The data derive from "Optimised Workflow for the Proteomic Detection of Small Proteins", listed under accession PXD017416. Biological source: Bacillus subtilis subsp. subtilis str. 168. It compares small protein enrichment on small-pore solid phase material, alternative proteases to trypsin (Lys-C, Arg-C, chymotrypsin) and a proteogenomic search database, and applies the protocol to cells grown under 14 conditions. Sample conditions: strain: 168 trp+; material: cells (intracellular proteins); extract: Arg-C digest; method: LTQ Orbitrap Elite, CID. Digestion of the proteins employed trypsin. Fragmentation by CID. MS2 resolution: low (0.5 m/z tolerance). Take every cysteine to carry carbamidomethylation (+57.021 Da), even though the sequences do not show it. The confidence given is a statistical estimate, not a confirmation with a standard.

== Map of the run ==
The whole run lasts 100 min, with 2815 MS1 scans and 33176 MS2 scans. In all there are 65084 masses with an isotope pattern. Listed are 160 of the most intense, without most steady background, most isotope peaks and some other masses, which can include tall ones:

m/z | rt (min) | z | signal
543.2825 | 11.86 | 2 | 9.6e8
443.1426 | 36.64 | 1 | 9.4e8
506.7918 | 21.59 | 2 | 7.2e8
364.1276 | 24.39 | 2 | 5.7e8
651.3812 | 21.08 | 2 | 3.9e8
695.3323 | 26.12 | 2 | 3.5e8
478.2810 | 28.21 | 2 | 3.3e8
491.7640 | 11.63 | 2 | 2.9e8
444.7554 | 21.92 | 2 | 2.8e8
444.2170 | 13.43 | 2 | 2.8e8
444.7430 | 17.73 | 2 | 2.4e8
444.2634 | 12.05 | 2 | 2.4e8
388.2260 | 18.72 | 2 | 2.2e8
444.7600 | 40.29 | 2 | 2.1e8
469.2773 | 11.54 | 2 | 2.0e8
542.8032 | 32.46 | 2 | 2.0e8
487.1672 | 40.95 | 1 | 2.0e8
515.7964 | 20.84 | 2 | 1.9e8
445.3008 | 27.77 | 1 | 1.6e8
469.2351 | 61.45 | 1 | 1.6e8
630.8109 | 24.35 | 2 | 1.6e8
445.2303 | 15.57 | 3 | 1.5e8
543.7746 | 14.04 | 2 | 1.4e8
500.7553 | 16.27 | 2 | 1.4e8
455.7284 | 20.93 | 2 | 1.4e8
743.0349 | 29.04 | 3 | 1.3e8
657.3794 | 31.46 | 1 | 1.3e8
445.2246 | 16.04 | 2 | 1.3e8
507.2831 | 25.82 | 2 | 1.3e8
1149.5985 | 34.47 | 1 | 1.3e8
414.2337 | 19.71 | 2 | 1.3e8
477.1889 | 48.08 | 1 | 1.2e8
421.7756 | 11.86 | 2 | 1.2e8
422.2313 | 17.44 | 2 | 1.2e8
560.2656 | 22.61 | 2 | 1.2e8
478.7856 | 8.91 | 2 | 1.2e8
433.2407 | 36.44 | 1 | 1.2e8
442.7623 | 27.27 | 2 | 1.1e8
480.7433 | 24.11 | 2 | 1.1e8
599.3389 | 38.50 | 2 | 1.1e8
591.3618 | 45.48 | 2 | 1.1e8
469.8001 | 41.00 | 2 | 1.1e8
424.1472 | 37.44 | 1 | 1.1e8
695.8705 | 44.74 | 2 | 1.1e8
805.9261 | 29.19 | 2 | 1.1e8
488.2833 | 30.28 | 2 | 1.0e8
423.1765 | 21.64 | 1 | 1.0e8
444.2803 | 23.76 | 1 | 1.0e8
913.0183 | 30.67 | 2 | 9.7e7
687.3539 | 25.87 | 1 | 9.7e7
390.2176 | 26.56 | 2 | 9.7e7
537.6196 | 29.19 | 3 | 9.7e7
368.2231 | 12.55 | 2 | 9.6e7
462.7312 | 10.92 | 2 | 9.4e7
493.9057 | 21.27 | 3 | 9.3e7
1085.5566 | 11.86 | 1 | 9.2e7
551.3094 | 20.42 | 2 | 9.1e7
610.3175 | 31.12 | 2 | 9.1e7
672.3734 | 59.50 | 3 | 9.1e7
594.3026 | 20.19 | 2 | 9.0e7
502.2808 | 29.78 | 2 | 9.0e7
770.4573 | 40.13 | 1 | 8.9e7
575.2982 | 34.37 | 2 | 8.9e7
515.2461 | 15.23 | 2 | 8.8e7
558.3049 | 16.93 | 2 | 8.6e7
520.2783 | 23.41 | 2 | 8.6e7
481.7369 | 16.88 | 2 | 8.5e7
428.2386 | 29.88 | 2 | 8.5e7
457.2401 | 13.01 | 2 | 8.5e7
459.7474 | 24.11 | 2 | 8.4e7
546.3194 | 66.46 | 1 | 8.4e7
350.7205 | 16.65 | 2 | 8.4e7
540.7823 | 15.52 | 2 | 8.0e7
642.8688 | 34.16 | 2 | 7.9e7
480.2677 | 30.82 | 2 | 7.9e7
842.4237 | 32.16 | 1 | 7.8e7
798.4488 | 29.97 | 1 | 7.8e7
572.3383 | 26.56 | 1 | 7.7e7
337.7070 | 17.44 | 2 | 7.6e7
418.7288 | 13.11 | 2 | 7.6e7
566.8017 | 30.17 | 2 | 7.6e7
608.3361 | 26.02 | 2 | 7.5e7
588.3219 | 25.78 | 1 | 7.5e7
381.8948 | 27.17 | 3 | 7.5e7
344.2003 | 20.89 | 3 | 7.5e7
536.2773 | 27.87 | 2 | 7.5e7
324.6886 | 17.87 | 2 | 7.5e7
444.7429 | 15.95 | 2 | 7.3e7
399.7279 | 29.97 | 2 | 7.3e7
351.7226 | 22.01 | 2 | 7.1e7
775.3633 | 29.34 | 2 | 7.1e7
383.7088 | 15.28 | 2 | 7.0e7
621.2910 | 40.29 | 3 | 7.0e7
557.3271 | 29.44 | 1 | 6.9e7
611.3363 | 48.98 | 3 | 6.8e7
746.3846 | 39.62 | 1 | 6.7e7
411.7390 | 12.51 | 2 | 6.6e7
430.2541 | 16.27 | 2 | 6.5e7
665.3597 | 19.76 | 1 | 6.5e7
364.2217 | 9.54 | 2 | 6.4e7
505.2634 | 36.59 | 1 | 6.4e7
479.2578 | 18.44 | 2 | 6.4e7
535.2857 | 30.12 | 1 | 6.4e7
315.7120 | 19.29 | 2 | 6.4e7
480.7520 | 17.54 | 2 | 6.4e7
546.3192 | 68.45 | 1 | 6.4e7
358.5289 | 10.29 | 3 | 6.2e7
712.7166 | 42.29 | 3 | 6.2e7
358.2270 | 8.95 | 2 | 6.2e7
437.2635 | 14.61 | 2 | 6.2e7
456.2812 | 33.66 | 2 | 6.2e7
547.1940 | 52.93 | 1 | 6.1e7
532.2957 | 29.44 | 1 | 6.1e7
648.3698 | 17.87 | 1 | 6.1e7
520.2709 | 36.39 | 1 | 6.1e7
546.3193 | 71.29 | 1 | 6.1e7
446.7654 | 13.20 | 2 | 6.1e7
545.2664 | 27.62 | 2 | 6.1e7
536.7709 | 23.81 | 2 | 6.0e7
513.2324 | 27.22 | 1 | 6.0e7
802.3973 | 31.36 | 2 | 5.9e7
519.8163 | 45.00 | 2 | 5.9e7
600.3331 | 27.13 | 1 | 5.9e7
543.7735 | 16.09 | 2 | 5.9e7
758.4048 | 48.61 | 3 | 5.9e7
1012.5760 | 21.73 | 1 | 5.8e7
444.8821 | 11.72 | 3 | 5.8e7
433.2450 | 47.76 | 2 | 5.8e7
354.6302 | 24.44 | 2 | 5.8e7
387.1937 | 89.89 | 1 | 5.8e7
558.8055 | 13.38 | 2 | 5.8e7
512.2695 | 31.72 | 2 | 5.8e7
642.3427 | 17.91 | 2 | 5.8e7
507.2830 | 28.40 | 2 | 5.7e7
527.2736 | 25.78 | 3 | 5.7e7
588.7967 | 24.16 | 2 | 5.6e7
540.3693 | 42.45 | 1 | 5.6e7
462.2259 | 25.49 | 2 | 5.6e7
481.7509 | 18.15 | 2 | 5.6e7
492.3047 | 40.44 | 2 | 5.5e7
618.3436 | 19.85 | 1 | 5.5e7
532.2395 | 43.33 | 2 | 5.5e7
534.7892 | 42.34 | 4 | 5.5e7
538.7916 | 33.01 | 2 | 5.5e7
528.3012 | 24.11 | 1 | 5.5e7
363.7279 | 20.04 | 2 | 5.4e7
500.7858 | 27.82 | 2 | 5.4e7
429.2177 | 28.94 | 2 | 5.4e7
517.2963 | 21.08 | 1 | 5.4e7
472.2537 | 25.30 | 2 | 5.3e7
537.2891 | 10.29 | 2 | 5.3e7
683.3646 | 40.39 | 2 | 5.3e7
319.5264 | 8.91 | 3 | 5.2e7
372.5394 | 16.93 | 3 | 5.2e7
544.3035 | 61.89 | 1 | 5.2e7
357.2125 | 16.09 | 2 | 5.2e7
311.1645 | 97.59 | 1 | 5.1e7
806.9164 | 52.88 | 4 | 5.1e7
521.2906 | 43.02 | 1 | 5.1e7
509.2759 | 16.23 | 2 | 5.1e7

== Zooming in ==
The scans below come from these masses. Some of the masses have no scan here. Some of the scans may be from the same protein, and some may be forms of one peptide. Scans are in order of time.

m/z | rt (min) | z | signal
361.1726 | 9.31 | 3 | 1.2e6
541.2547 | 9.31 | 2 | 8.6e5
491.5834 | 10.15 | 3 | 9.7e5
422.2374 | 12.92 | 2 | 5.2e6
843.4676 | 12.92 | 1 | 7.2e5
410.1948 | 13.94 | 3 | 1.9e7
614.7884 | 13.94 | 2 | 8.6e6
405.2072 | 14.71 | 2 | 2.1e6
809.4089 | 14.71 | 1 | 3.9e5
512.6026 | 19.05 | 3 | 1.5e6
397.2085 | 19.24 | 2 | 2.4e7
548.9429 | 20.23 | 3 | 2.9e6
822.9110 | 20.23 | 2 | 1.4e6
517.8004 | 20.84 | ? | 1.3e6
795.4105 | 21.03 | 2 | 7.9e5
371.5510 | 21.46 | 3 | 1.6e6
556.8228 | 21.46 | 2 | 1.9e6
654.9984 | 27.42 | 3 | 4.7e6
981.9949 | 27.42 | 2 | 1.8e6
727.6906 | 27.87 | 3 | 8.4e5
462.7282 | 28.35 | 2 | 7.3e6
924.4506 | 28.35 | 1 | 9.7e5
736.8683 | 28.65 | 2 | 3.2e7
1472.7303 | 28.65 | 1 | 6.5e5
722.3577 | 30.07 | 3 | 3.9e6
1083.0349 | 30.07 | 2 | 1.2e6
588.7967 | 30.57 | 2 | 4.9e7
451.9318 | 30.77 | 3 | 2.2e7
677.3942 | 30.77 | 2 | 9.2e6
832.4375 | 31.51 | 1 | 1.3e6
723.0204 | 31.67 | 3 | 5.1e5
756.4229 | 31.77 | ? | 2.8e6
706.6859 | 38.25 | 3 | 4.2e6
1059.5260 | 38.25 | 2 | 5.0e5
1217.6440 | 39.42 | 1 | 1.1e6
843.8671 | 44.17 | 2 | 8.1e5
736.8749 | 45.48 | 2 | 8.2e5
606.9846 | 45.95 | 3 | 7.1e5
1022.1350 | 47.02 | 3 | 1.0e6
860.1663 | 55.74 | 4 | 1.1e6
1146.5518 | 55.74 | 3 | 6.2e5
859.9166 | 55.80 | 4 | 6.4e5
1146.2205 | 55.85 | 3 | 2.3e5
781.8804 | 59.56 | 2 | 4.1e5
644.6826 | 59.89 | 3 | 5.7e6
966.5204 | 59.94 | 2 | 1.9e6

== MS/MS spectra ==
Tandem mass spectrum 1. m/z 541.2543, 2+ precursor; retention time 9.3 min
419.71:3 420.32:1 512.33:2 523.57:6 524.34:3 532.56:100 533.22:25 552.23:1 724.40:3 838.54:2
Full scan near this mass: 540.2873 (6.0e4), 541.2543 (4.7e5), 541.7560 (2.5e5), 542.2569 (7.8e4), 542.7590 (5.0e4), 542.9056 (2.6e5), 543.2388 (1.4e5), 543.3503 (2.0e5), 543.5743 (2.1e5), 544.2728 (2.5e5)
Best candidate: QDNPDHSIR
Certainty: 85%
Alternatives: none in contention
Peak assignments:
512.33 → y4
724.40 → y6 +PD
419.71 → y7 2+ +N
552.23 → b5-H2O
532.56 → precursor-H2O 2+
533.22 → precursor-NH3 2+

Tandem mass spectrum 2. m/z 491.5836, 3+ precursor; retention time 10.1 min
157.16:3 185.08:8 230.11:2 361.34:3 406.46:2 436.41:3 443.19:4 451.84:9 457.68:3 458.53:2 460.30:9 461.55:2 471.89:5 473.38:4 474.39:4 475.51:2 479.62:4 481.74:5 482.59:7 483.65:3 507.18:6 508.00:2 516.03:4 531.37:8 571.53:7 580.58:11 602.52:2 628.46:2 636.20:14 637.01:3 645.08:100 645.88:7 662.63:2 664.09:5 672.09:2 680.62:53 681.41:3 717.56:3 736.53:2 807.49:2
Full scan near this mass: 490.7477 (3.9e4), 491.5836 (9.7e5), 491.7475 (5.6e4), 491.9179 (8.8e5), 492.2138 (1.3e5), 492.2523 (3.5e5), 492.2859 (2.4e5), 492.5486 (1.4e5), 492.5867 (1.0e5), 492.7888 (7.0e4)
Best candidate: DLTEGDTPIAEALK
Certainty: 55%
Alternatives: none in contention
Peak assignments:
460.30 → y4
531.37 → y5 +A
471.89 → b9 2+
664.09 → b13 2+

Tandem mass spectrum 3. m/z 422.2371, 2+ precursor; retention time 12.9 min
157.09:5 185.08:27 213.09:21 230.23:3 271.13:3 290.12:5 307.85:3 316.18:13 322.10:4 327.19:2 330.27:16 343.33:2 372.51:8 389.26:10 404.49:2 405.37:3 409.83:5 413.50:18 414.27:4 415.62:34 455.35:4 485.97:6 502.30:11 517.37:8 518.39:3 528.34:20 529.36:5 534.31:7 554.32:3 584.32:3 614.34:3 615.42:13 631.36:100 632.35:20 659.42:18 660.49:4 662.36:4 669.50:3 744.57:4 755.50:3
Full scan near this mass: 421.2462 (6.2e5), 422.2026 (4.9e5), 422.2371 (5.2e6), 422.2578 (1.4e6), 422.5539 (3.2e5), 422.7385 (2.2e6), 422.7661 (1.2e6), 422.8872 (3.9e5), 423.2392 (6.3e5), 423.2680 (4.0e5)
Best candidate: VLNQVDR
Certainty: 99%
Alternatives: none in contention
Peak assignments:
290.12 → y2 +DR
389.26 → y3 +V
517.37 → y4 +Q
631.36 → y5 +N
316.18 → y5 2+
744.57 → y6 +L
213.09 → b2 +VL
327.19 → b3 +N
455.35 → b4 +Q
554.32 → b5 +V
669.50 → b6 +D
157.09 → y1-H2O
614.34 → y5-NH3
185.08 → a2
413.50 → precursor-H2O 2+
518.39 → y4 isotope
632.35 → y5 isotope

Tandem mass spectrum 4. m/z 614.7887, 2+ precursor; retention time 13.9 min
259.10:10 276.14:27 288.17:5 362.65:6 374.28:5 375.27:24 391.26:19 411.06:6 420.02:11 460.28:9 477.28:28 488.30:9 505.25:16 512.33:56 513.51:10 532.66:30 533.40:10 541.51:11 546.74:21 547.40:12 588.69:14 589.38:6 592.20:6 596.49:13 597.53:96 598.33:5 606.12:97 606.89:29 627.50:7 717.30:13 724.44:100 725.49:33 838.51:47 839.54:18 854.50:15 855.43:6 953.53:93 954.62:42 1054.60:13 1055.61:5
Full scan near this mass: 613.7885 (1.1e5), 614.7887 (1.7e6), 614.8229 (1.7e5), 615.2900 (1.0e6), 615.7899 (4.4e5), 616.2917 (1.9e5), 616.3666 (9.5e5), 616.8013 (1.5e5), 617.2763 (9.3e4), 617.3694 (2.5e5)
Relative to scan 1, this peptide measures about 147.07 Da heavier. Shared peaks include scan 1's y4, y6 and y7 2+.
Best candidate: FQDNPDHSIR
Certainty: 99%
Alternatives: none in contention
Peak assignments:
288.17 → y2 +IR
375.27 → y3 +S
512.33 → y4 +H
627.50 → y5 +D
724.44 → y6 +P
362.65 → y6 2+
838.51 → y7 +N
420.02 → y7 2+
953.53 → y8 +D
541.51 → y9 2+ +Q
276.14 → b2 +FQ
391.26 → b3 +D
505.25 → b4 +N
717.30 → b6 +PD
854.50 → b7 +H
1054.60 → b9 +SI
259.10 → b2-NH3
374.28 → b3-NH3
488.30 → b4-NH3
477.28 → a4 or y8 2+
606.12 → precursor-H2O 2+
513.51 → y4 isotope
725.49 → y6 isotope
839.54 → y7 isotope
855.43 → b7 isotope
954.62 → y8 isotope
1055.61 → b9 isotope

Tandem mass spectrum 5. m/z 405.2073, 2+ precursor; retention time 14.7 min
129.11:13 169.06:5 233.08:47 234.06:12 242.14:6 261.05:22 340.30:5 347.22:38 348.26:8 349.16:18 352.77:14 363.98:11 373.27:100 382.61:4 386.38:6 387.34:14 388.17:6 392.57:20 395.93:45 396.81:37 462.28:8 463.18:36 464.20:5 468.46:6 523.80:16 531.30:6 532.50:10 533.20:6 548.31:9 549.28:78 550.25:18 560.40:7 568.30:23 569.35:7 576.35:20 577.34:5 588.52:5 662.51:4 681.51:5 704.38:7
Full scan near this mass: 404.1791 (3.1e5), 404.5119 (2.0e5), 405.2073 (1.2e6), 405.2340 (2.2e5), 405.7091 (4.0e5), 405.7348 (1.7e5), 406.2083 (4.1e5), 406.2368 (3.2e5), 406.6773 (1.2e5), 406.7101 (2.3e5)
Best candidate: M(ox)ISDLKS
Certainty: 99%
Alternatives: none in contention
Peak assignments:
347.22 → y3 +LKS
462.28 → y4 +D
549.28 → y5 +S
662.51 → y6 +I
261.05 → b2 +M(ox)I
463.18 → b4 +SD
576.35 → b5 +L
704.38 → b6 +K
352.77 → b6 2+
531.30 → y5-H2O
233.08 → a2
548.31 → a5
395.93 → precursor-H2O 2+
464.20 → b4 isotope
550.25 → y5 isotope
577.34 → b5 isotope

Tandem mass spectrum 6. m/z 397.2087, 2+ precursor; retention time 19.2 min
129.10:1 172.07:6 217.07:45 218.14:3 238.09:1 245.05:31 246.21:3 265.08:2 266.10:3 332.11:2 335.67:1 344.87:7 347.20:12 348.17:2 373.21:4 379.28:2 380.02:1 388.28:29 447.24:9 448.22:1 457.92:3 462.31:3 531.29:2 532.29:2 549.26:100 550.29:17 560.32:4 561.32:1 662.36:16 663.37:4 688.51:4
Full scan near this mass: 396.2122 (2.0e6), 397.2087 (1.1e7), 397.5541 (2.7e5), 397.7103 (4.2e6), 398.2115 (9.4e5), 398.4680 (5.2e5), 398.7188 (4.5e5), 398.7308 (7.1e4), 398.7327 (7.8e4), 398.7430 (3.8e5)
Relative to scan 5, the neutral mass is about 16.00 Da lighter. Shared peaks include scan 5's y3, y4, y5 and y6. Shifted by that mass: scan 5's b2 to 245.05, b4 to 447.24, b5 to 560.32, b6 to 688.51.
Best candidate: MISDLKS
Certainty: 99%
Alternatives: none in contention
Peak assignments:
347.20 → y3 +LKS
462.31 → y4 +D
549.26 → y5 +S
662.36 → y6 +I
245.05 → b2 +MI
447.24 → b4 +SD
560.32 → b5 +L
688.51 → b6 +K
531.29 → y5-H2O
217.07 → a2
388.28 → precursor-H2O 2+
448.22 → b4 isotope
550.29 → y5 isotope
561.32 → b5 isotope
663.37 → y6 isotope

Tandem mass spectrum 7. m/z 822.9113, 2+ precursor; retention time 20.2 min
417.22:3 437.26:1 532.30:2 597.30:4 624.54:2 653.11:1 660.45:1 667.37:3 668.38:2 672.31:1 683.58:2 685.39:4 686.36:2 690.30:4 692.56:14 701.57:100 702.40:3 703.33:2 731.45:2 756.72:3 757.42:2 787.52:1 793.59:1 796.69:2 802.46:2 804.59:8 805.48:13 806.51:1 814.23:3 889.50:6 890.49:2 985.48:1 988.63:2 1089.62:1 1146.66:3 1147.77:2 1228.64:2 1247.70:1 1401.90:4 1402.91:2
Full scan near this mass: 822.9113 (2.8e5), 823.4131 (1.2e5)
Best candidate: NEPGTGTVSAAKDLER
Certainty: 99%
Alternatives: none in contention
Peak assignments:
417.22 → y3 +LER
532.30 → y4 +D
660.45 → y5 +K
731.45 → y6 +A
802.46 → y7 +A
889.50 → y8 +S
988.63 → y9 +V
1146.66 → y11 +GT
1401.90 → y14 +PGT
701.57 → y14 2+
985.48 → b11
1228.64 → b13 +KD
692.56 → y14-H2O 2+
890.49 → y8 isotope
1147.77 → y11 isotope
1402.91 → y14 isotope

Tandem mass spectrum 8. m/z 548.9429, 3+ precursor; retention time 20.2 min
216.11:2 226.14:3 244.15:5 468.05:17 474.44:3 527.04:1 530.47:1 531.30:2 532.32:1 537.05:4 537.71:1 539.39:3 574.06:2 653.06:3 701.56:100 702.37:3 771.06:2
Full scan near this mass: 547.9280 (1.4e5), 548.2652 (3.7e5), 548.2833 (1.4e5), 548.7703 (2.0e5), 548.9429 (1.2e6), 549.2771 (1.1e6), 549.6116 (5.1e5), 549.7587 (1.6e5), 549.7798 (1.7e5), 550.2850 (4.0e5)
Best candidate: NEPGTGTVSAAKDLER
Certainty: 90%
Alternatives: none in contention
Peak assignments:
653.06 → y13 2+
701.56 → y14 2+ +P
468.05 → y14 3+
244.15 → b2 +NE
226.14 → b2-H2O
539.39 → b6-NH3

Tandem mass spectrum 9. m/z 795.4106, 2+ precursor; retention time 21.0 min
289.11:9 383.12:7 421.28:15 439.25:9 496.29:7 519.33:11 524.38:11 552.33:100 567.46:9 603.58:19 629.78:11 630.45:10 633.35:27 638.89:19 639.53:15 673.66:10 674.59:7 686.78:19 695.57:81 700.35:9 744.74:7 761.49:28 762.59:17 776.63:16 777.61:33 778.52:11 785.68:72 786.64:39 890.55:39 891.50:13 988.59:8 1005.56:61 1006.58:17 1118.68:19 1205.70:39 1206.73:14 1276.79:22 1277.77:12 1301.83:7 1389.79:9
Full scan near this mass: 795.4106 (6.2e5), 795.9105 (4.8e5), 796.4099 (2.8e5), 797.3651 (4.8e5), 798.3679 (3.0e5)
Best candidate: TVIASLDEKNTENR
Certainty: 99%
Alternatives: none in contention
Peak assignments:
519.33 → y4
633.35 → y5 +N
761.49 → y6 +K
890.55 → y7 +E
1005.56 → y8 +D
1118.68 → y9 +L
1205.70 → y10 +S
603.58 → y10 2+
1276.79 → y11 +A
638.89 → y11 2+
1389.79 → y12 +I
695.57 → y12 2+
700.35 → b7
1301.83 → b12
988.59 → y8-NH3
567.46 → b6-H2O
762.59 → y6 isotope
891.50 → y7 isotope
1006.58 → y8 isotope
1206.73 → y10 isotope
1277.77 → y11 isotope

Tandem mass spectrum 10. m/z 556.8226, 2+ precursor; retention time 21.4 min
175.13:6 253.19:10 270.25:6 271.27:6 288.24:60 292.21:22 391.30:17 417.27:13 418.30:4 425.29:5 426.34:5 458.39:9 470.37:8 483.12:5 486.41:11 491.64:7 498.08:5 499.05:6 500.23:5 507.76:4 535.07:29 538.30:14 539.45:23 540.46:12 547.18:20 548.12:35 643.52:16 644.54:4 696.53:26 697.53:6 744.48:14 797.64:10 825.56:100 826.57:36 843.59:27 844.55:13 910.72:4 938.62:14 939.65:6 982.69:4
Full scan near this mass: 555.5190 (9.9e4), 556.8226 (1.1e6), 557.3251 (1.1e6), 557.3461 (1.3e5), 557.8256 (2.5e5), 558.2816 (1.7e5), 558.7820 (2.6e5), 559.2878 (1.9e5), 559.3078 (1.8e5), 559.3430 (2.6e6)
Best candidate: IRVTPEELR
Certainty: 99%
Alternatives: none in contention
Peak assignments:
175.13 → y1 +R
288.24 → y2 +L
417.27 → y3 +E
643.52 → y5 +PE
744.48 → y6 +T
843.59 → y7 +V
470.37 → b4
696.53 → b6 +PE
825.56 → b7 +E
938.62 → b8 +L
982.69 → y8-NH3
253.19 → b2-NH3
539.45 → a5
548.12 → precursor-H2O 2+
418.30 → y3 isotope
644.54 → y5 isotope
697.53 → b6 isotope
826.57 → b7 isotope
844.55 → y7 isotope
939.65 → b8 isotope

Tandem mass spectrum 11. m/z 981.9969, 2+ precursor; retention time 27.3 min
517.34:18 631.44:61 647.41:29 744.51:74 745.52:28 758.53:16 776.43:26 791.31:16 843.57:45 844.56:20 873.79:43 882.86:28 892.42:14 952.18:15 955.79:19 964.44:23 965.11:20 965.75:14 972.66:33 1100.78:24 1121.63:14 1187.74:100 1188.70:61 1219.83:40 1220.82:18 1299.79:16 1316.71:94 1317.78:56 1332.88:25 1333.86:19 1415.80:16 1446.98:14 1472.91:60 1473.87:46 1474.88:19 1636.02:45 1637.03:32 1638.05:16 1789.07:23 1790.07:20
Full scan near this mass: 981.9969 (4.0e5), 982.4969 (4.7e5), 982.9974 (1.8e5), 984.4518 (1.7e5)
Relative to scan 3, the neutral mass is about 1119.52 Da heavier. The peaks in common include scan 3's y4, y5 and y6. Moved by the same mass: scan 3's b2 to 1332.88 (b12 here), b3 to 1446.98 (b13 here), b6 to 1789.07 (b16 here).
Best candidate: AKQYGVESQEVLNQVDR
Certainty: 99%
Alternatives: none in contention
Peak assignments:
517.34 → y4
631.44 → y5 +N
744.51 → y6 +L
843.57 → y7 +V
972.66 → y8 +E
1100.78 → y9 +Q
1187.74 → y10 +S
1316.71 → y11 +E
1415.80 → y12 +V
1472.91 → y13 +G
1636.02 → y14 +Y
882.86 → y15 2+ +Q
647.41 → b6
776.43 → b7 +E
1219.83 → b11
1332.88 → b12 +L
1446.98 → b13 +N
1789.07 → b16 +QVD
1299.79 → y11-NH3
873.79 → y15-H2O 2+
758.53 → b7-H2O
745.52 → y6 isotope
844.56 → y7 isotope
1188.70 → y10 isotope
1220.82 → b11 isotope
1317.78 → y11 isotope
1333.86 → b12 isotope
1473.87 → y13 isotope
1637.03 → y14 isotope
1790.07 → b16 isotope

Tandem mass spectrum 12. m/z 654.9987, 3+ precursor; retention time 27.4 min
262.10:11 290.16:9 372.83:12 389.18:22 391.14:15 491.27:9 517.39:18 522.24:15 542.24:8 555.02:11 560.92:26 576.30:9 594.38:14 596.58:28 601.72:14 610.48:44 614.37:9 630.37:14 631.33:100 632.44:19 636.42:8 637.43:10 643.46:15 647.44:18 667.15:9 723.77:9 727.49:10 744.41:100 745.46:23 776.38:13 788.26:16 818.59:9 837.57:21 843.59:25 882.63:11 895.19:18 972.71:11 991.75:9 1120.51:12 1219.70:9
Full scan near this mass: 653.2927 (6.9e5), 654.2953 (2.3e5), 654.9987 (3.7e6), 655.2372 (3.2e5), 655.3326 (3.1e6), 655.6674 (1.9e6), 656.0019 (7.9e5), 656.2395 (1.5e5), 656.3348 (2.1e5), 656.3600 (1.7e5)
Same neutral mass as scan 11, in a different charge state and at about the same time. The peaks in common include that scan's b7, b11, y4, y5, y6, y7, y8 and y15 2+.
Best candidate: AKQYGVESQEVLNQVDR
Certainty: 99%
Alternatives: none in contention
Peak assignments:
290.16 → y2 +DR
389.18 → y3 +V
517.39 → y4 +Q
631.33 → y5 +N
744.41 → y6 +L
372.83 → y6 2+
843.59 → y7 +V
972.71 → y8 +E
594.38 → y10 2+ +SQ
818.59 → y14 2+
882.63 → y15 2+ +Q
491.27 → b4
647.44 → b6 +GV
776.38 → b7 +E
1120.51 → b10 +SQE
560.92 → b10 2+
1219.70 → b11 +V
610.48 → b11 2+
667.15 → b12 2+ +L
723.77 → b13 2+ +N
788.26 → b14 2+ +Q
837.57 → b15 2+ +V
895.19 → b16 2+ +D
614.37 → y5-NH3
630.37 → b6-NH3
632.44 → y5 isotope
745.46 → y6 isotope

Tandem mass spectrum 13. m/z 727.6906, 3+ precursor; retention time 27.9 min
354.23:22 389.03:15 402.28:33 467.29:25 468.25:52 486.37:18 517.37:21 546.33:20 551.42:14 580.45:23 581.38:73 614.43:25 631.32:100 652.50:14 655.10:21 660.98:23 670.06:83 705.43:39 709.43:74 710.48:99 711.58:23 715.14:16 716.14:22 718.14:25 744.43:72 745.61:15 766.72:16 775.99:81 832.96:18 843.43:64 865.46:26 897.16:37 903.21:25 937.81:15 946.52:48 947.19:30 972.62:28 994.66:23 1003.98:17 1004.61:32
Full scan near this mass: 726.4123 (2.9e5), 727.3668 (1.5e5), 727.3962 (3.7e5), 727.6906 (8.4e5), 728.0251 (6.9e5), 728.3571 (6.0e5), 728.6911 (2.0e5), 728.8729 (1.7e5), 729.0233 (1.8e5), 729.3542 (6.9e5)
Against scan 11, the neutral mass is about 218.07 Da heavier. Shared peaks include scan 11's y4, y5, y6, y7 and y8. Shifted by that mass: that scan's b6 to 865.46 (b8 here), b7 to 994.66 (b9 here).
Best candidate: AM(ox)AKQYGVESQEVLNQVDR
Certainty: 99%
Alternatives: none in contention
Peak assignments:
389.03 → y3 +VDR
517.37 → y4 +Q
631.32 → y5 +N
744.43 → y6 +L
843.43 → y7 +V
972.62 → y8 +E
655.10 → y17 3+
546.33 → b5
709.43 → b6 +Y
865.46 → b8 +GV
994.66 → b9 +E
670.06 → b12 2+ +SQE
775.99 → b14 2+ +VL
832.96 → b15 2+ +N
897.16 → b16 2+ +Q
1003.98 → b18 2+ +VD
660.98 → b12-H2O 2+
710.48 → b13-H2O 2+
946.52 → y16 2+ or b17 2+
745.61 → y6 isotope

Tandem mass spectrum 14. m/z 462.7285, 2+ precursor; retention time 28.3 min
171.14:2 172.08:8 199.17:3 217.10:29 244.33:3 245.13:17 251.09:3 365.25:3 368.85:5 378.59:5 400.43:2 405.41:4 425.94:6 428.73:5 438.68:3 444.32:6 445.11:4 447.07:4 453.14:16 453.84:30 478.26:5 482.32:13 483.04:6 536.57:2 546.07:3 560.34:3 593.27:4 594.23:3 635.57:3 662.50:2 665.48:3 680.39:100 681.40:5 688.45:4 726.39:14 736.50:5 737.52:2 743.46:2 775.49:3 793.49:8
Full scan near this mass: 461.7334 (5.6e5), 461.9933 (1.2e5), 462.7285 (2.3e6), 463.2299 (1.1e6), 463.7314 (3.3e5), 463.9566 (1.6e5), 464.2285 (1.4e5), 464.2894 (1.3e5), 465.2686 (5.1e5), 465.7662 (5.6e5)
Against scan 6, this peptide measures about 131.04 Da heavier. Shared peaks include scan 6's b2, b4, b5 and b6. Moved by the same mass: that scan's y3 to 478.26 (y4 here), y4 to 593.27 (y5 here), y5 to 680.39 (y6 here), y6 to 793.49 (y7 here).
Best candidate: MISDLKSM
Certainty: 99%
Alternatives: none in contention
Peak assignments:
365.25 → y3 +KSM
478.26 → y4 +L
593.27 → y5 +D
680.39 → y6 +S
793.49 → y7 +I
245.13 → b2 +MI
447.07 → b4 +SD
560.34 → b5 +L
688.45 → b6 +K
217.10 → a2
453.84 → precursor-H2O 2+
681.40 → y6 isotope

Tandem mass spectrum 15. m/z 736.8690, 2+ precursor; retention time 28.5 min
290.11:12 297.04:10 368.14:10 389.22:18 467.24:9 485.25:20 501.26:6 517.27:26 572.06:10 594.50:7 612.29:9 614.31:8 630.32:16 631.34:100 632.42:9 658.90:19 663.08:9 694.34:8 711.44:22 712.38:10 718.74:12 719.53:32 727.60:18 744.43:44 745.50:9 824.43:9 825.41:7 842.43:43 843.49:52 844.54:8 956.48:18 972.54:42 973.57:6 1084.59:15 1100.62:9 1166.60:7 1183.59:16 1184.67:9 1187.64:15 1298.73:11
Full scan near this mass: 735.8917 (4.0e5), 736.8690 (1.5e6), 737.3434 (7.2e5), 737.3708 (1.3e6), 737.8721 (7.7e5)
Against scan 12, the neutral mass is about 490.25 Da lighter. Shared peaks include scan 12's y2, y3, y4, y5, y6, y7, y8 and y10 2+. Moved by the same mass: that scan's b10 to 630.32 (b6 here).
Best candidate: GVESQEVLNQVDR
Certainty: 99%
Alternatives: none in contention
Peak assignments:
290.11 → y2 +DR
389.22 → y3 +V
517.27 → y4 +Q
631.34 → y5 +N
744.43 → y6 +L
843.49 → y7 +V
972.54 → y8 +E
1100.62 → y9 +Q
1187.64 → y10 +S
594.50 → y10 2+
658.90 → y11 2+ +E
501.26 → b5
630.32 → b6 +E
842.43 → b8 +VL
956.48 → b9 +N
1084.59 → b10 +Q
1183.59 → b11 +V
1298.73 → b12 +D
614.31 → y5-NH3
612.29 → b6-H2O
711.44 → b7-H2O
824.43 → b8-H2O
1166.60 → b11-NH3
632.42 → y5 isotope
745.50 → y6 isotope
844.54 → y7 isotope
973.57 → y8 isotope
1184.67 → b11 isotope

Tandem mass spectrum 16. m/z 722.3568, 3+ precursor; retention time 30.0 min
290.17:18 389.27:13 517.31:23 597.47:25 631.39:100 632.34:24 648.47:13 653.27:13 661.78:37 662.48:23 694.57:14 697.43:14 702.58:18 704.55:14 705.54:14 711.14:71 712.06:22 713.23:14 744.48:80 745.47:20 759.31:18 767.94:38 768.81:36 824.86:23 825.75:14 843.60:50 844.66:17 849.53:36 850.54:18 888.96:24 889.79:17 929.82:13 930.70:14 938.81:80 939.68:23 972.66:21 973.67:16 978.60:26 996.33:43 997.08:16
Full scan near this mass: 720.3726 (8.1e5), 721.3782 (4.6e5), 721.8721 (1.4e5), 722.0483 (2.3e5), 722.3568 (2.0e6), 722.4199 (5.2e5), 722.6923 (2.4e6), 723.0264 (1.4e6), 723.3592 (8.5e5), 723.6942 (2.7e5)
Against scan 13, the neutral mass is about 16.00 Da lighter. Recurring here: that scan's y3, y4, y5, y6, y7 and y8. Moved by the same mass, divided by the ion's charge: scan 13's b8 to 849.53, b9 to 978.60, b12 2+ to 661.78, b14 2+ to 767.94, b15 2+ to 824.86.
Best candidate: AMAKQYGVESQEVLNQVDR
Certainty: 99%
Alternatives: none in contention
Peak assignments:
290.17 → y2 +DR
389.27 → y3 +V
517.31 → y4 +Q
631.39 → y5 +N
744.48 → y6 +L
843.60 → y7 +V
972.66 → y8 +E
849.53 → b8
978.60 → b9 +E
597.47 → b11 2+ +SQ
661.78 → b12 2+ +E
711.14 → b13 2+ +V
767.94 → b14 2+ +L
824.86 → b15 2+ +N
888.96 → b16 2+ +Q
938.81 → b17 2+ +V
996.33 → b18 2+ +D
702.58 → b13-H2O 2+
632.34 → y5 isotope
745.47 → y6 isotope
844.66 → y7 isotope
850.54 → b8 isotope
973.67 → y8 isotope

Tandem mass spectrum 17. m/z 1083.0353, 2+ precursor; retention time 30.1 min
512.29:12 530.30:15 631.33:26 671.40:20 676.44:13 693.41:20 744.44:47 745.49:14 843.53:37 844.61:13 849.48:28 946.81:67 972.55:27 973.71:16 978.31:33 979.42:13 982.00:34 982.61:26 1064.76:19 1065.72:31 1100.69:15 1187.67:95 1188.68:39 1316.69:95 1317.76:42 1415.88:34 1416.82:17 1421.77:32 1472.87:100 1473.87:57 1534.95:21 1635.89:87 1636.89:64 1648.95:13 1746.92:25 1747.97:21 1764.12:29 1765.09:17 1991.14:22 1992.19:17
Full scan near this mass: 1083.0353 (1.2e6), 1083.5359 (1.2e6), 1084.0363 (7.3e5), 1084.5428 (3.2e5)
Same neutral mass as scan 16, at another charge and at about the same time. Shared peaks include that scan's b8, y5, y6, y7 and y8.
Best candidate: AMAKQYGVESQEVLNQVDR
Certainty: 99%
Alternatives: none in contention
Peak assignments:
631.33 → y5
744.44 → y6 +L
843.53 → y7 +V
972.55 → y8 +E
1100.69 → y9 +Q
1187.67 → y10 +S
1316.69 → y11 +E
1415.88 → y12 +V
1472.87 → y13 +G
1635.89 → y14 +Y
1764.12 → y15 +Q
946.81 → y16 2+ +K
982.00 → y17 2+ +A
530.30 → b5
693.41 → b6 +Y
849.48 → b8 +GV
1065.72 → b10 +ES
1421.77 → b13 +QEV
1534.95 → b14 +L
1648.95 → b15 +N
1991.14 → b18 +QVD
1746.92 → y15-NH3
512.29 → b5-H2O
676.44 → b6-NH3
745.49 → y6 isotope
844.61 → y7 isotope
973.71 → y8 isotope
1188.68 → y10 isotope
1317.76 → y11 isotope
1416.82 → y12 isotope
1473.87 → y13 isotope
1636.89 → y14 isotope
1747.97 → y15-NH3 isotope
1765.09 → y15 isotope
1992.19 → b18 isotope

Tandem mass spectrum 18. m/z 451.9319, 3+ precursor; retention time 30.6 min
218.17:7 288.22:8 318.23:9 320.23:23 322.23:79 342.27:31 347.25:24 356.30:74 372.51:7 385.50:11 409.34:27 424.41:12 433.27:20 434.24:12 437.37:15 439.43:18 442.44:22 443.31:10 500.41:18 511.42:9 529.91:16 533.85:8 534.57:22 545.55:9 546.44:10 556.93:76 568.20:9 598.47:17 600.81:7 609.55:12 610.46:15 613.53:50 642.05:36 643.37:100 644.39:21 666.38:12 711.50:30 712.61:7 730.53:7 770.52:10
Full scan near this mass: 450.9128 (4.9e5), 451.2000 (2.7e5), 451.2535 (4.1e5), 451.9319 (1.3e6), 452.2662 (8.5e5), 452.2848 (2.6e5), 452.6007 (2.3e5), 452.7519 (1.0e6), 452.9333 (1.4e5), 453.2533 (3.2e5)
Relative to scan 10, the neutral mass is about 241.14 Da heavier. The peaks in common include scan 10's y2 and y5. Shifted by that mass: that scan's b4 to 711.50 (b7 here).
Best candidate: AGLIRVTPEELR
Certainty: 99%
Alternatives: none in contention
Peak assignments:
288.22 → y2 +LR
546.44 → y4 +EE
643.37 → y5 +P
322.23 → y5 2+
500.41 → y8 2+ +RVT
556.93 → y9 2+ +I
613.53 → y10 2+ +L
642.05 → y11 2+ +G
511.42 → b5
610.46 → b6 +V
711.50 → b7 +T
356.30 → b7 2+
533.85 → b10 2+ +PEE
347.25 → b7-H2O 2+
644.39 → y5 isotope
712.61 → b7 isotope

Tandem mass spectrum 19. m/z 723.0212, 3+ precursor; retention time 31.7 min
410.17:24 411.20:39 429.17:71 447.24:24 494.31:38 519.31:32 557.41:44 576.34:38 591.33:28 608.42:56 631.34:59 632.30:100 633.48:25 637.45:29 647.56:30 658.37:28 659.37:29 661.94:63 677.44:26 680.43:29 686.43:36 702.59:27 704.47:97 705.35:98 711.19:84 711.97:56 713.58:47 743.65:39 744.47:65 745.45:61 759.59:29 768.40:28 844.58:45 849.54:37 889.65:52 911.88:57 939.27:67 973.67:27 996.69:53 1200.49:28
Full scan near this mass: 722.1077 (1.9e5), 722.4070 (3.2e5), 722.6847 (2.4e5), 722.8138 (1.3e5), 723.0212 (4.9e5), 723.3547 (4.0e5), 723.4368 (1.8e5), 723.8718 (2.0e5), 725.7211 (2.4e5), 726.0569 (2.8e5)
Best candidate: AMAKQYGVESQEVLNQ(deam)VDR with an M+1 precursor
Certainty: 80%
Alternatives: AMAKQYGVESQ(deam)EVLNQVDR with an M+1 precursor (5%)
Peak assignments, assuming the first:
632.30 → y5
844.58 → y7 +VL
973.67 → y8 +E
659.37 → y11 2+ +ESQ
849.54 → b8
661.94 → b12 2+
889.65 → b16 2+
939.27 → b17 2+ +V
996.69 → b18 2+ +D
702.59 → b13-H2O 2+
633.48 → y5 isotope

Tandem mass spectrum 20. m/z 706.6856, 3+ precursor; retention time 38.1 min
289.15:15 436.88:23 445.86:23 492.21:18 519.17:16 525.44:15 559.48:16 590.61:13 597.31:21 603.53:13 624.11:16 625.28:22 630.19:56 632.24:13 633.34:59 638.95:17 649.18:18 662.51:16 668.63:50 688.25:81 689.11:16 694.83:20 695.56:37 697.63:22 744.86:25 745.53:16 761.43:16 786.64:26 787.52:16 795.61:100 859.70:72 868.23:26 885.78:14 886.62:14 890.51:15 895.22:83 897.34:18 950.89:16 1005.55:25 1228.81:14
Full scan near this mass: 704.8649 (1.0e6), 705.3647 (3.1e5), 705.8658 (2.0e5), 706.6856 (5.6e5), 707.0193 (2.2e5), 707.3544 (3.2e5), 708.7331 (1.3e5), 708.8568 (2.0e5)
Compared with scan 9, this peptide measures about 528.23 Da heavier. Shared peaks include scan 9's y4, y5, y6, y7, y8, y10 2+, y11 2+ and y12 2+. Moved by the same mass: that scan's b7 to 1228.81 (b12 here).
Best candidate: DDVAKTVIASLDEKNTENR
Certainty: 90%
Alternatives: none in contention
Peak assignments:
289.15 → y2 +NR
519.17 → y4 +TE
633.34 → y5 +N
761.43 → y6 +K
890.51 → y7 +E
445.86 → y7 2+
1005.55 → y8 +D
603.53 → y10 2+ +SL
638.95 → y11 2+ +A
695.56 → y12 2+ +I
744.86 → y13 2+ +V
795.61 → y14 2+ +T
859.70 → y15 2+ +K
895.22 → y16 2+ +A
597.31 → y16 3+
668.63 → y18 3+ +DV
1228.81 → b12
786.64 → y14-H2O 2+
630.19 → y17 3+ or b6

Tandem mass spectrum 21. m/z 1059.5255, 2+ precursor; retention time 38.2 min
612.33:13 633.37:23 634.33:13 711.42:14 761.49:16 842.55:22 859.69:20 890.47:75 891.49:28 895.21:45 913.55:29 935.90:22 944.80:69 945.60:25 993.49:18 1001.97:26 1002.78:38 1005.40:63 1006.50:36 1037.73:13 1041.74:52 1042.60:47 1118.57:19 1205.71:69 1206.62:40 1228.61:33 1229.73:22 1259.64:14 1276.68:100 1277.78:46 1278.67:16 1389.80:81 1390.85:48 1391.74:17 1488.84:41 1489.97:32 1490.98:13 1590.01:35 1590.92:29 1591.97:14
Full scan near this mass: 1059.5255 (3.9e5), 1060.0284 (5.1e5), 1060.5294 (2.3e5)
Same neutral mass as scan 20, at another charge and at about the same time. Recurring here: that scan's b12, y5, y6, y7, y8, y15 2+ and y16 2+.
Best candidate: DDVAKTVIASLDEKNTENR
Certainty: 90%
Alternatives: none in contention
Peak assignments:
633.37 → y5
761.49 → y6 +K
890.47 → y7 +E
1005.40 → y8 +D
1118.57 → y9 +L
1205.71 → y10 +S
1276.68 → y11 +A
1389.80 → y12 +I
1488.84 → y13 +V
1590.01 → y14 +T
859.69 → y15 2+ +K
895.21 → y16 2+ +A
944.80 → y17 2+ +V
1001.97 → y18 2+ +D
842.55 → b8
913.55 → b9 +A
1228.61 → b12 +SLD
1259.64 → y11-NH3
612.33 → b6-H2O
711.42 → b7-H2O
634.33 → y5 isotope
891.49 → y7 isotope
1006.50 → y8 isotope
1206.62 → y10 isotope
1229.73 → b12 isotope
1277.78 → y11 isotope
1390.85 → y12 isotope
1489.97 → y13 isotope
1590.92 → y14 isotope

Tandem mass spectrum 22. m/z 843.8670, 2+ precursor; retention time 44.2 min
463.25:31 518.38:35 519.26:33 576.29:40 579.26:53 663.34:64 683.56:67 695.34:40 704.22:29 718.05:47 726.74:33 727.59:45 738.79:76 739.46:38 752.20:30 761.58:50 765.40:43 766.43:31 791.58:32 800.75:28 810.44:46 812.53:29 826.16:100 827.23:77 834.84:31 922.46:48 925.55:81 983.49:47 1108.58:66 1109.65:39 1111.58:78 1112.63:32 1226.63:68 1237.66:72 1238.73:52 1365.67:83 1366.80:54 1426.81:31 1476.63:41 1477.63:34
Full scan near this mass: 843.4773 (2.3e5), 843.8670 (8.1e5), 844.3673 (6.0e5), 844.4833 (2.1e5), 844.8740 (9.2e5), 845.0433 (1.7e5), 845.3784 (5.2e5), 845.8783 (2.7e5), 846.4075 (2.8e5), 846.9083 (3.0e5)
Compared with scan 5, the neutral mass is about 877.32 Da heavier. Shared peaks include scan 5's b4 and b5. Shifted by that mass: that scan's y5 to 1426.81 (y13 here).
Best candidate: M(ox)ISDLKSMWEGASSE
Certainty: 99%
Alternatives: none in contention
Peak assignments:
579.26 → y6
765.40 → y7 +W
983.49 → y9 +SM
1111.58 → y10 +K
1426.81 → y13 +SDL
463.25 → b4
576.29 → b5 +L
791.58 → b7 +KS
922.46 → b8 +M
1108.58 → b9 +W
1237.66 → b10 +E
1365.67 → b12 +GA
683.56 → b12 2+
834.84 → precursor-H2O 2+
1109.65 → b9 isotope
1112.63 → y10 isotope
1238.73 → b10 isotope
1366.80 → b12 isotope

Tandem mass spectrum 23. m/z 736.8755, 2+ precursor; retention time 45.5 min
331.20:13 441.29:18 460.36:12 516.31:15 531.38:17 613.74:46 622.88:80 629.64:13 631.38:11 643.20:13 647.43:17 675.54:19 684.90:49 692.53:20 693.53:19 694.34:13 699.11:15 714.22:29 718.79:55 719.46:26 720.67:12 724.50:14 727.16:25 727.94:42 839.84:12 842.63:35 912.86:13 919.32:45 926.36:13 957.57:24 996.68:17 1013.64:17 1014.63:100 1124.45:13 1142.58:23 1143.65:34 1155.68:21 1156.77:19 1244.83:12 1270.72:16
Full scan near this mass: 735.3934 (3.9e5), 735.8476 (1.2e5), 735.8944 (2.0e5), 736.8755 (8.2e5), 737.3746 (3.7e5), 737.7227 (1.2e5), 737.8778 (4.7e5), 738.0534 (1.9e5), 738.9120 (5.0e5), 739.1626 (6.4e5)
Best candidate: DLTEGDTPIAEALK
Certainty: 99%
Alternatives: none in contention
Peak assignments:
331.20 → y3 +ALK
460.36 → y4 +E
531.38 → y5 +A
842.63 → y8 +TPI
957.57 → y9 +D
1014.63 → y10 +G
1143.65 → y11 +E
1244.83 → y12 +T
622.88 → y12 2+
516.31 → b5
631.38 → b6 +D
1013.64 → b10
1142.58 → b11 +E
724.50 → y7-NH3
441.29 → b4-H2O
727.94 → precursor-H2O 2+

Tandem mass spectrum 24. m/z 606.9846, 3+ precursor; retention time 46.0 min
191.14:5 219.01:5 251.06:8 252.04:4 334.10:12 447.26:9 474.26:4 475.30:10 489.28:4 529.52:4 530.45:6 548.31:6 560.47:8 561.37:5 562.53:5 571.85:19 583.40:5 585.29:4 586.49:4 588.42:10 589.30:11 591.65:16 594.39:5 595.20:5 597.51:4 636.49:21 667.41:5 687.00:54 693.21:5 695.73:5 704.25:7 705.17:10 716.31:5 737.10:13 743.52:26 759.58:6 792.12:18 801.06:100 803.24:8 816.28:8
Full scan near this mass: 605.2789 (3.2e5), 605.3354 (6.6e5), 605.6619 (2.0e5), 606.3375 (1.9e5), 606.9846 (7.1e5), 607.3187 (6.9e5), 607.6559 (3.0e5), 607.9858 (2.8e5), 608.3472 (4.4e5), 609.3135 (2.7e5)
Best candidate: AFDLTEGDTPIAEALKK
Certainty: 90%
Alternatives: none in contention
Peak assignments:
588.42 → y5
636.49 → y12 2+
687.00 → y13 2+ +T
743.52 → y14 2+ +L
801.06 → y15 2+ +D
219.01 → b2 +AF
334.10 → b3 +D
447.26 → b4 +L
548.31 → b5 +T
792.12 → y15-H2O 2+
191.14 → a2
571.85 → y11 2+ or b11-H2O 2+

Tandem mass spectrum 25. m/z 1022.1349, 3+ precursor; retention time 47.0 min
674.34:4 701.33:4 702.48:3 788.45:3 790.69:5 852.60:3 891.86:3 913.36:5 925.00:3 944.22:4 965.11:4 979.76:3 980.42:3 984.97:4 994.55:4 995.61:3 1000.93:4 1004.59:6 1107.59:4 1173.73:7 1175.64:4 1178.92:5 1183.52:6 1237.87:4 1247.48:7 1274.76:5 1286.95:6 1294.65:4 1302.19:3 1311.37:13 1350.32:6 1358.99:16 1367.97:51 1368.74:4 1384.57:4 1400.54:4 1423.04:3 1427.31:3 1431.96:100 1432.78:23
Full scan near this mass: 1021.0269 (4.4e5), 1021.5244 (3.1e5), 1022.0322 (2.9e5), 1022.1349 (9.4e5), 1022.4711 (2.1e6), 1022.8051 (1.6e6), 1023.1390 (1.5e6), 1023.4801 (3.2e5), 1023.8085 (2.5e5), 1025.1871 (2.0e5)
Best candidate: M(ox)ISDLKSMWEGASSEAFADQYEQLKPS
Certainty: 65%
Alternatives: MISDLKSM(ox)WEGASSEAFADQYEQLKPS (25%)
The site of the modification is ambiguous.
Peak assignments, assuming the first:
1178.92 → y10
1237.87 → b10
944.22 → b17 2+
1247.48 → b22 2+
1311.37 → b23 2+ +Q
1367.97 → b24 2+ +L
1431.96 → b25 2+ +K
1358.99 → b24-H2O 2+

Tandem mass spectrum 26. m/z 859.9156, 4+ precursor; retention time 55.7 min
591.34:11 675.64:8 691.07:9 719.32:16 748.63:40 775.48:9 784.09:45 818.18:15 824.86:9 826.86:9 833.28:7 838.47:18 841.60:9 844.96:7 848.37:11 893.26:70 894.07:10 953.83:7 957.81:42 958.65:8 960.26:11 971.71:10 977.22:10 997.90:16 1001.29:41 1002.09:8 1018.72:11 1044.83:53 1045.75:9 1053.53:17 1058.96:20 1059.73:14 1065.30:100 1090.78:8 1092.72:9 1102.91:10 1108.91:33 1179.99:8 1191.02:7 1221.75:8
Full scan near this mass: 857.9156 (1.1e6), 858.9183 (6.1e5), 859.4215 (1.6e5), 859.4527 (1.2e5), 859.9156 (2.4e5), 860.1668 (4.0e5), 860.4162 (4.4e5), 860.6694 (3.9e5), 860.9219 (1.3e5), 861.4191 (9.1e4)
Best candidate: MISDLKSMWEGASSEAFADQYEQLKPSFIK
Certainty: 99%
Alternatives: none in contention
Peak assignments:
591.34 → y5
719.32 → y6 +K
748.63 → y12 2+
784.09 → y13 2+ +A
893.26 → y15 2+ +AF
957.81 → y16 2+ +E
1001.29 → y17 2+ +S
1044.83 → y18 2+ +S
1108.91 → y20 2+ +GA
775.48 → b7
1221.75 → b10 +MWE
826.86 → b15 2+
971.71 → b18 2+ +AFA
953.83 → y25-H2O 3+

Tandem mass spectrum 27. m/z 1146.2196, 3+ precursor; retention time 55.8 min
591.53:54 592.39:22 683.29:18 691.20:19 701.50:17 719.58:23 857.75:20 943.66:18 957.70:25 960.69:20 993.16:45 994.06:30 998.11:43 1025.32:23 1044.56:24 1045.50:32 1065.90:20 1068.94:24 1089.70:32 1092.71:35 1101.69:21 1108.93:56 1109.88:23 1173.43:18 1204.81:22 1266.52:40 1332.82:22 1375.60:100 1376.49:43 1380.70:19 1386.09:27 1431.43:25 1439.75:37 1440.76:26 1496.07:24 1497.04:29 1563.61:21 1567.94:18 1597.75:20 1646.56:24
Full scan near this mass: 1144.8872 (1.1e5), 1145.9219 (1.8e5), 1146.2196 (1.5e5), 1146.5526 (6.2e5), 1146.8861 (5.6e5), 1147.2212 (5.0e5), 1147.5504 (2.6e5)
The same neutral mass as scan 26, in a different charge state and at about the same time. Shared peaks include scan 26's y5, y6, y16 2+, y18 2+ and y20 2+.
Best candidate: MISDLKSMWEGASSEAFADQYEQLKPSFIK
Certainty: 90%
Alternatives: none in contention
Peak assignments:
591.53 → y5
719.58 → y6 +K
960.69 → y8 +QL
1089.70 → y9 +E
857.75 → y14 2+
957.70 → y16 2+ +EA
1044.56 → y18 2+ +SS
1108.93 → y20 2+ +GA
1173.43 → y21 2+ +E
1266.52 → y22 2+ +W
1375.60 → y24 2+ +SM
1092.71 → b9
701.50 → y6-H2O
1332.82 → b12-NH3
943.66 → y8-NH3 or b25-H2O 3+
1496.07 → y26 2+ or y12
592.39 → y5 isotope

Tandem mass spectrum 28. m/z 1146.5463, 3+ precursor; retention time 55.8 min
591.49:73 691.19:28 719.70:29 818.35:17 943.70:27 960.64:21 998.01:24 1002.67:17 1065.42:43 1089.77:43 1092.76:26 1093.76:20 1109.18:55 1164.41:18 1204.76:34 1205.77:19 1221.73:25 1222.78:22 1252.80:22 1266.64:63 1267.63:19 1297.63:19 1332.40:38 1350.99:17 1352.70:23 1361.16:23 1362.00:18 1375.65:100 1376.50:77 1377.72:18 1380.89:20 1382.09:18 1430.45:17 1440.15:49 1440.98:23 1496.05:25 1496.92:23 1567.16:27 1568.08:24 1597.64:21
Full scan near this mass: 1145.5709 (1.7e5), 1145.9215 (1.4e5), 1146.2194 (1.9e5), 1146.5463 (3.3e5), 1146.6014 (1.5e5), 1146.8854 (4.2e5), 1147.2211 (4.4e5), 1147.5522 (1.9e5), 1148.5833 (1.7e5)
Compared with scan 27, this peptide measures about 0.98 Da heavier. Recurring here: that scan's b9, y5, y6, y8, y9, y20 2+, y22 2+ and y24 2+.
Best candidate: MISDLKSMWEGASSEAFADQ(deam)YEQLKPSFIK
Certainty: 85%
Alternatives: none in contention
Peak assignments:
591.49 → y5
719.70 → y6 +K
960.64 → y8 +QL
1089.77 → y9 +E
1252.80 → y10 +Y
1496.92 → y12 +DQ(deam)
1109.18 → y20 2+
1266.64 → y22 2+ +WE
1332.40 → y23 2+ +M
1375.65 → y24 2+ +S
1440.15 → y25 2+ +K
998.01 → y26 3+ +L
1597.64 → y28 2+ +SD
1065.42 → y28 3+
1092.76 → b9
1221.73 → b10 +E
943.70 → y8-NH3
1204.76 → b10-NH3
1205.77 → b10-NH3 isotope
1222.78 → b10 isotope

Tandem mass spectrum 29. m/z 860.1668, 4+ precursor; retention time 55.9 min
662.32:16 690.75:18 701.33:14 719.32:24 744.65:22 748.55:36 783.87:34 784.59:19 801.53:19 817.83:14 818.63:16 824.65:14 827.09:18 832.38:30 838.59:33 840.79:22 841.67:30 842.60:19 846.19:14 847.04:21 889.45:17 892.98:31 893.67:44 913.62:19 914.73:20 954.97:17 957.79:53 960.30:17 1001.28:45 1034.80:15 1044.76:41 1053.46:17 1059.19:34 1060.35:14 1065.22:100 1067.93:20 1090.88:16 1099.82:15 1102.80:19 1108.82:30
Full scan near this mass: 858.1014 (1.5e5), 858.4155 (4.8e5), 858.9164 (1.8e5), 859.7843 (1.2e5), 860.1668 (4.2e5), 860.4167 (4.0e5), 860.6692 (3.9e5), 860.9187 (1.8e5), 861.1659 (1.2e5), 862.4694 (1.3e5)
Best candidate: MISDLKSMWEGASSEAFADQYEQLKPSFIK with an M+1 precursor
Certainty: 90%
Alternatives: none in contention
Peak assignments:
719.32 → y6
832.38 → y7 +L
748.55 → y12 2+
783.87 → y13 2+ +A
892.98 → y15 2+ +AF
957.79 → y16 2+ +E
1001.28 → y17 2+ +S
1044.76 → y18 2+ +S
1108.82 → y20 2+ +GA
1065.22 → y28 3+
827.09 → b15 2+
889.45 → b8-NH3

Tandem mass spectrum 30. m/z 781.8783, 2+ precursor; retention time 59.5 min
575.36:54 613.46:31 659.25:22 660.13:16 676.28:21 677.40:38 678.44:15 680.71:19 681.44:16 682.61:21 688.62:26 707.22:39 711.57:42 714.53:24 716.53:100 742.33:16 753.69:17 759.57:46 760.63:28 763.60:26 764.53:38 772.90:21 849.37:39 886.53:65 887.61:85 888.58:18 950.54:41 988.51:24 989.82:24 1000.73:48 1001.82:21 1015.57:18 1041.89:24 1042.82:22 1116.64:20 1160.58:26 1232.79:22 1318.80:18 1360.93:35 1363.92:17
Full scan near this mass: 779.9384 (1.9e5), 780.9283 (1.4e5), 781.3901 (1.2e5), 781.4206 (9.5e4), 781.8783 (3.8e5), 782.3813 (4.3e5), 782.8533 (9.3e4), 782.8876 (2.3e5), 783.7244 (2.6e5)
Best candidate: AFDLTEGDTPIAEAL
Certainty: 99%
Alternatives: none in contention
Peak assignments:
613.46 → y6
714.53 → y7 +T
886.53 → y9 +GD
1015.57 → y10 +E
1116.64 → y11 +T
677.40 → b6
849.37 → b8 +GD
950.54 → b9 +T
1160.58 → b11 +PI
772.90 → precursor-H2O 2+
678.44 → b6 isotope

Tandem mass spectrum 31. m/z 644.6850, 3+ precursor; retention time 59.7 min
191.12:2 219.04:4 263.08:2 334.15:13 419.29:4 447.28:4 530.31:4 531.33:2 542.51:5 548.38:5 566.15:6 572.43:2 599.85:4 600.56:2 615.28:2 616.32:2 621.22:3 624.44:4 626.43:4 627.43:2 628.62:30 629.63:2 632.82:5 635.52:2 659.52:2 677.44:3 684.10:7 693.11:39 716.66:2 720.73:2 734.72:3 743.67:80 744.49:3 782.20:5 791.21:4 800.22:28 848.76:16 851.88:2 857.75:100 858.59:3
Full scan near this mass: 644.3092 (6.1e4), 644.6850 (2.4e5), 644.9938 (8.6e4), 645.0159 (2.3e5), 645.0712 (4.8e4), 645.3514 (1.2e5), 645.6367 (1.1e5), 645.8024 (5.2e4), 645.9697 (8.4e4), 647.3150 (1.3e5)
Compared with scan 24, the neutral mass is about 113.10 Da heavier. Shared peaks include scan 24's b2, b3, b4 and b5. Moved by the same mass, divided by the ion's charge: that scan's y12 2+ to 693.11 (y13 2+ here), y13 2+ to 743.67 (y14 2+ here), y14 2+ to 800.22 (y15 2+ here), y15 2+ to 857.75 (y16 2+ here).
Best candidate: AFDLTEGDTPIAEALKKL
Certainty: 90%
Alternatives: none in contention
Peak assignments:
542.51 → y10 2+
599.85 → y11 2+ +D
628.62 → y12 2+ +G
693.11 → y13 2+ +E
743.67 → y14 2+ +T
800.22 → y15 2+ +L
857.75 → y16 2+ +D
219.04 → b2 +AF
334.15 → b3 +D
447.28 → b4 +L
548.38 → b5 +T
677.44 → b6 +E
848.76 → y16-H2O 2+
530.31 → b5-H2O
191.12 → a2

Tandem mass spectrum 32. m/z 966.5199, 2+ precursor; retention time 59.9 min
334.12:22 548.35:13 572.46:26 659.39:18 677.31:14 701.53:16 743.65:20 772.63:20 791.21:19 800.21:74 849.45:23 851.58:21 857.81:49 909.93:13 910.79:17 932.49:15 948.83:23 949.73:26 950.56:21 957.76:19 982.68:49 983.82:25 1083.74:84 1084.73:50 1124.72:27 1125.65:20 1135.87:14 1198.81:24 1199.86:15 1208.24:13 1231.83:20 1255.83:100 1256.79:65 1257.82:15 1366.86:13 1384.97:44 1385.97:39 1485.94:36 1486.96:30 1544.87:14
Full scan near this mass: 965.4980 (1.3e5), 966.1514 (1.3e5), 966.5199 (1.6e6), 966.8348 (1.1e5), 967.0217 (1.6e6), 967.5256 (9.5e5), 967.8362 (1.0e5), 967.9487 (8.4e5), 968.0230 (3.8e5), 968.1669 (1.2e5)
Same neutral mass as scan 31, at another charge and at about the same time. Recurring here: scan 31's b3, b5, b6, y14 2+, y15 2+ and y16 2+.
Best candidate: AFDLTEGDTPIAEALKKL
Certainty: 99%
Alternatives: none in contention
Peak assignments:
572.46 → y5
701.53 → y6 +E
772.63 → y7 +A
982.68 → y9 +PI
1083.74 → y10 +T
1198.81 → y11 +D
1255.83 → y12 +G
1384.97 → y13 +E
1485.94 → y14 +T
743.65 → y14 2+
800.21 → y15 2+ +L
857.81 → y16 2+ +D
334.12 → b3 +AFD
548.35 → b5 +LT
677.31 → b6 +E
849.45 → b8 +GD
1544.87 → b15
1366.86 → y13-H2O
791.21 → y15-H2O 2+
659.39 → b6-H2O
932.49 → b9-H2O
957.76 → precursor-H2O 2+
983.82 → y9 isotope
1084.73 → y10 isotope
1199.86 → y11 isotope
1256.79 → y12 isotope
1385.97 → y13 isotope
1486.96 → y14 isotope

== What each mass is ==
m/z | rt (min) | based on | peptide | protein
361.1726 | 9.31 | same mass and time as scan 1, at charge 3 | QDNPDHSIR | yhfK
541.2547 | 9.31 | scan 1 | QDNPDHSIR | yhfK
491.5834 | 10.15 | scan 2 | DLTEGDTPIAEALK (uncertain) | yhfK, if the peptide is right
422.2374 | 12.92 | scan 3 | VLNQVDR | yukE
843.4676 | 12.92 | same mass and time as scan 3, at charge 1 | VLNQVDR | yukE
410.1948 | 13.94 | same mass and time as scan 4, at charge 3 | FQDNPDHSIR | yhfK
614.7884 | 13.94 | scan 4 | FQDNPDHSIR | yhfK
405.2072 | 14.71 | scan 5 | M(ox)ISDLKS | yukE
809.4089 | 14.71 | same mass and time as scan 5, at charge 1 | M(ox)ISDLKS | yukE
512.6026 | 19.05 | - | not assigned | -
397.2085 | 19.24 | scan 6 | MISDLKS | yukE
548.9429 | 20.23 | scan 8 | NEPGTGTVSAAKDLER | yhfK
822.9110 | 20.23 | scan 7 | NEPGTGTVSAAKDLER | yhfK
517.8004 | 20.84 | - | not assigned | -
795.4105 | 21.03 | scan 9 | TVIASLDEKNTENR | yhfK
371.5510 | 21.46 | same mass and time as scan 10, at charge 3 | IRVTPEELR | yukE
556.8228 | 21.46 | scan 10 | IRVTPEELR | yukE
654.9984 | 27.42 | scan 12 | AKQYGVESQEVLNQVDR | yukE
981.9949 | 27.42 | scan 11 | AKQYGVESQEVLNQVDR | yukE
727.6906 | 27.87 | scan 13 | AM(ox)AKQYGVESQEVLNQVDR | yukE
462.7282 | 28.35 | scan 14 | MISDLKSM | yukE
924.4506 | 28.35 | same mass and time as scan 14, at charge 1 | MISDLKSM | yukE
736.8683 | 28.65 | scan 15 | GVESQEVLNQVDR | yukE
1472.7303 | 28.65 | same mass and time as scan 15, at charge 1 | GVESQEVLNQVDR | yukE
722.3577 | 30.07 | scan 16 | AMAKQYGVESQEVLNQVDR | yukE
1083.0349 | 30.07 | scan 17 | AMAKQYGVESQEVLNQVDR | yukE
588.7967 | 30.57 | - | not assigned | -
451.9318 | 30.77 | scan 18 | AGLIRVTPEELR | yukE
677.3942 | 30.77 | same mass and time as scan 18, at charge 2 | AGLIRVTPEELR | yukE
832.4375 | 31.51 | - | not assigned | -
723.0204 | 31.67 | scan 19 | AMAKQYGVESQEVLNQ(deam)VDR with an M+1 precursor (uncertain) | yukE
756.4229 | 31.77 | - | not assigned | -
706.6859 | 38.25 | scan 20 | DDVAKTVIASLDEKNTENR | yhfK
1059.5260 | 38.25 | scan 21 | DDVAKTVIASLDEKNTENR | yhfK
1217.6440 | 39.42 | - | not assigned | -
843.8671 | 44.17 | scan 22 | M(ox)ISDLKSMWEGASSE | yukE
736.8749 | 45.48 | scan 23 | DLTEGDTPIAEALK | yhfK
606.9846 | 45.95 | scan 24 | AFDLTEGDTPIAEALKK | yhfK
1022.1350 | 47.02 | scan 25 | M(ox)ISDLKSMWEGASSEAFADQYEQLKPS (site uncertain) | yukE
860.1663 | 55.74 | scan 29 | MISDLKSMWEGASSEAFADQYEQLKPSFIK with an M+1 precursor | yukE
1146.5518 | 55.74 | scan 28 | MISDLKSMWEGASSEAFADQ(deam)YEQLKPSFIK | yukE
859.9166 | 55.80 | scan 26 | MISDLKSMWEGASSEAFADQYEQLKPSFIK | yukE
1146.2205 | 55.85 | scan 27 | MISDLKSMWEGASSEAFADQYEQLKPSFIK | yukE
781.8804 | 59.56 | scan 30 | AFDLTEGDTPIAEAL | yhfK
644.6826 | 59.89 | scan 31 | AFDLTEGDTPIAEALKKL | yhfK
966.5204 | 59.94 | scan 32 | AFDLTEGDTPIAEALKKL | yhfK

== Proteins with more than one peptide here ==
- Scans 1, 4, 7, 8, 9, 20, 21, 23, 24, 30, 31 and 32: 9 peptides of Uncharacterized sugar epimerase YhfK (yhfK, O07609). These scans cover residues 20-29, 157-172 and 178-214 of its 214 residues. Scan 2 may belong here too.
- Scans 3, 5, 6, 10, 11, 12, 13, 14, 15, 16, 17, 18, 19, 22, 25, 26, 27, 28 and 29: 11 peptides of Protein YukE (yukE, C0SP85). These scans cover residues 2-32 and 36-65 of its 97 residues.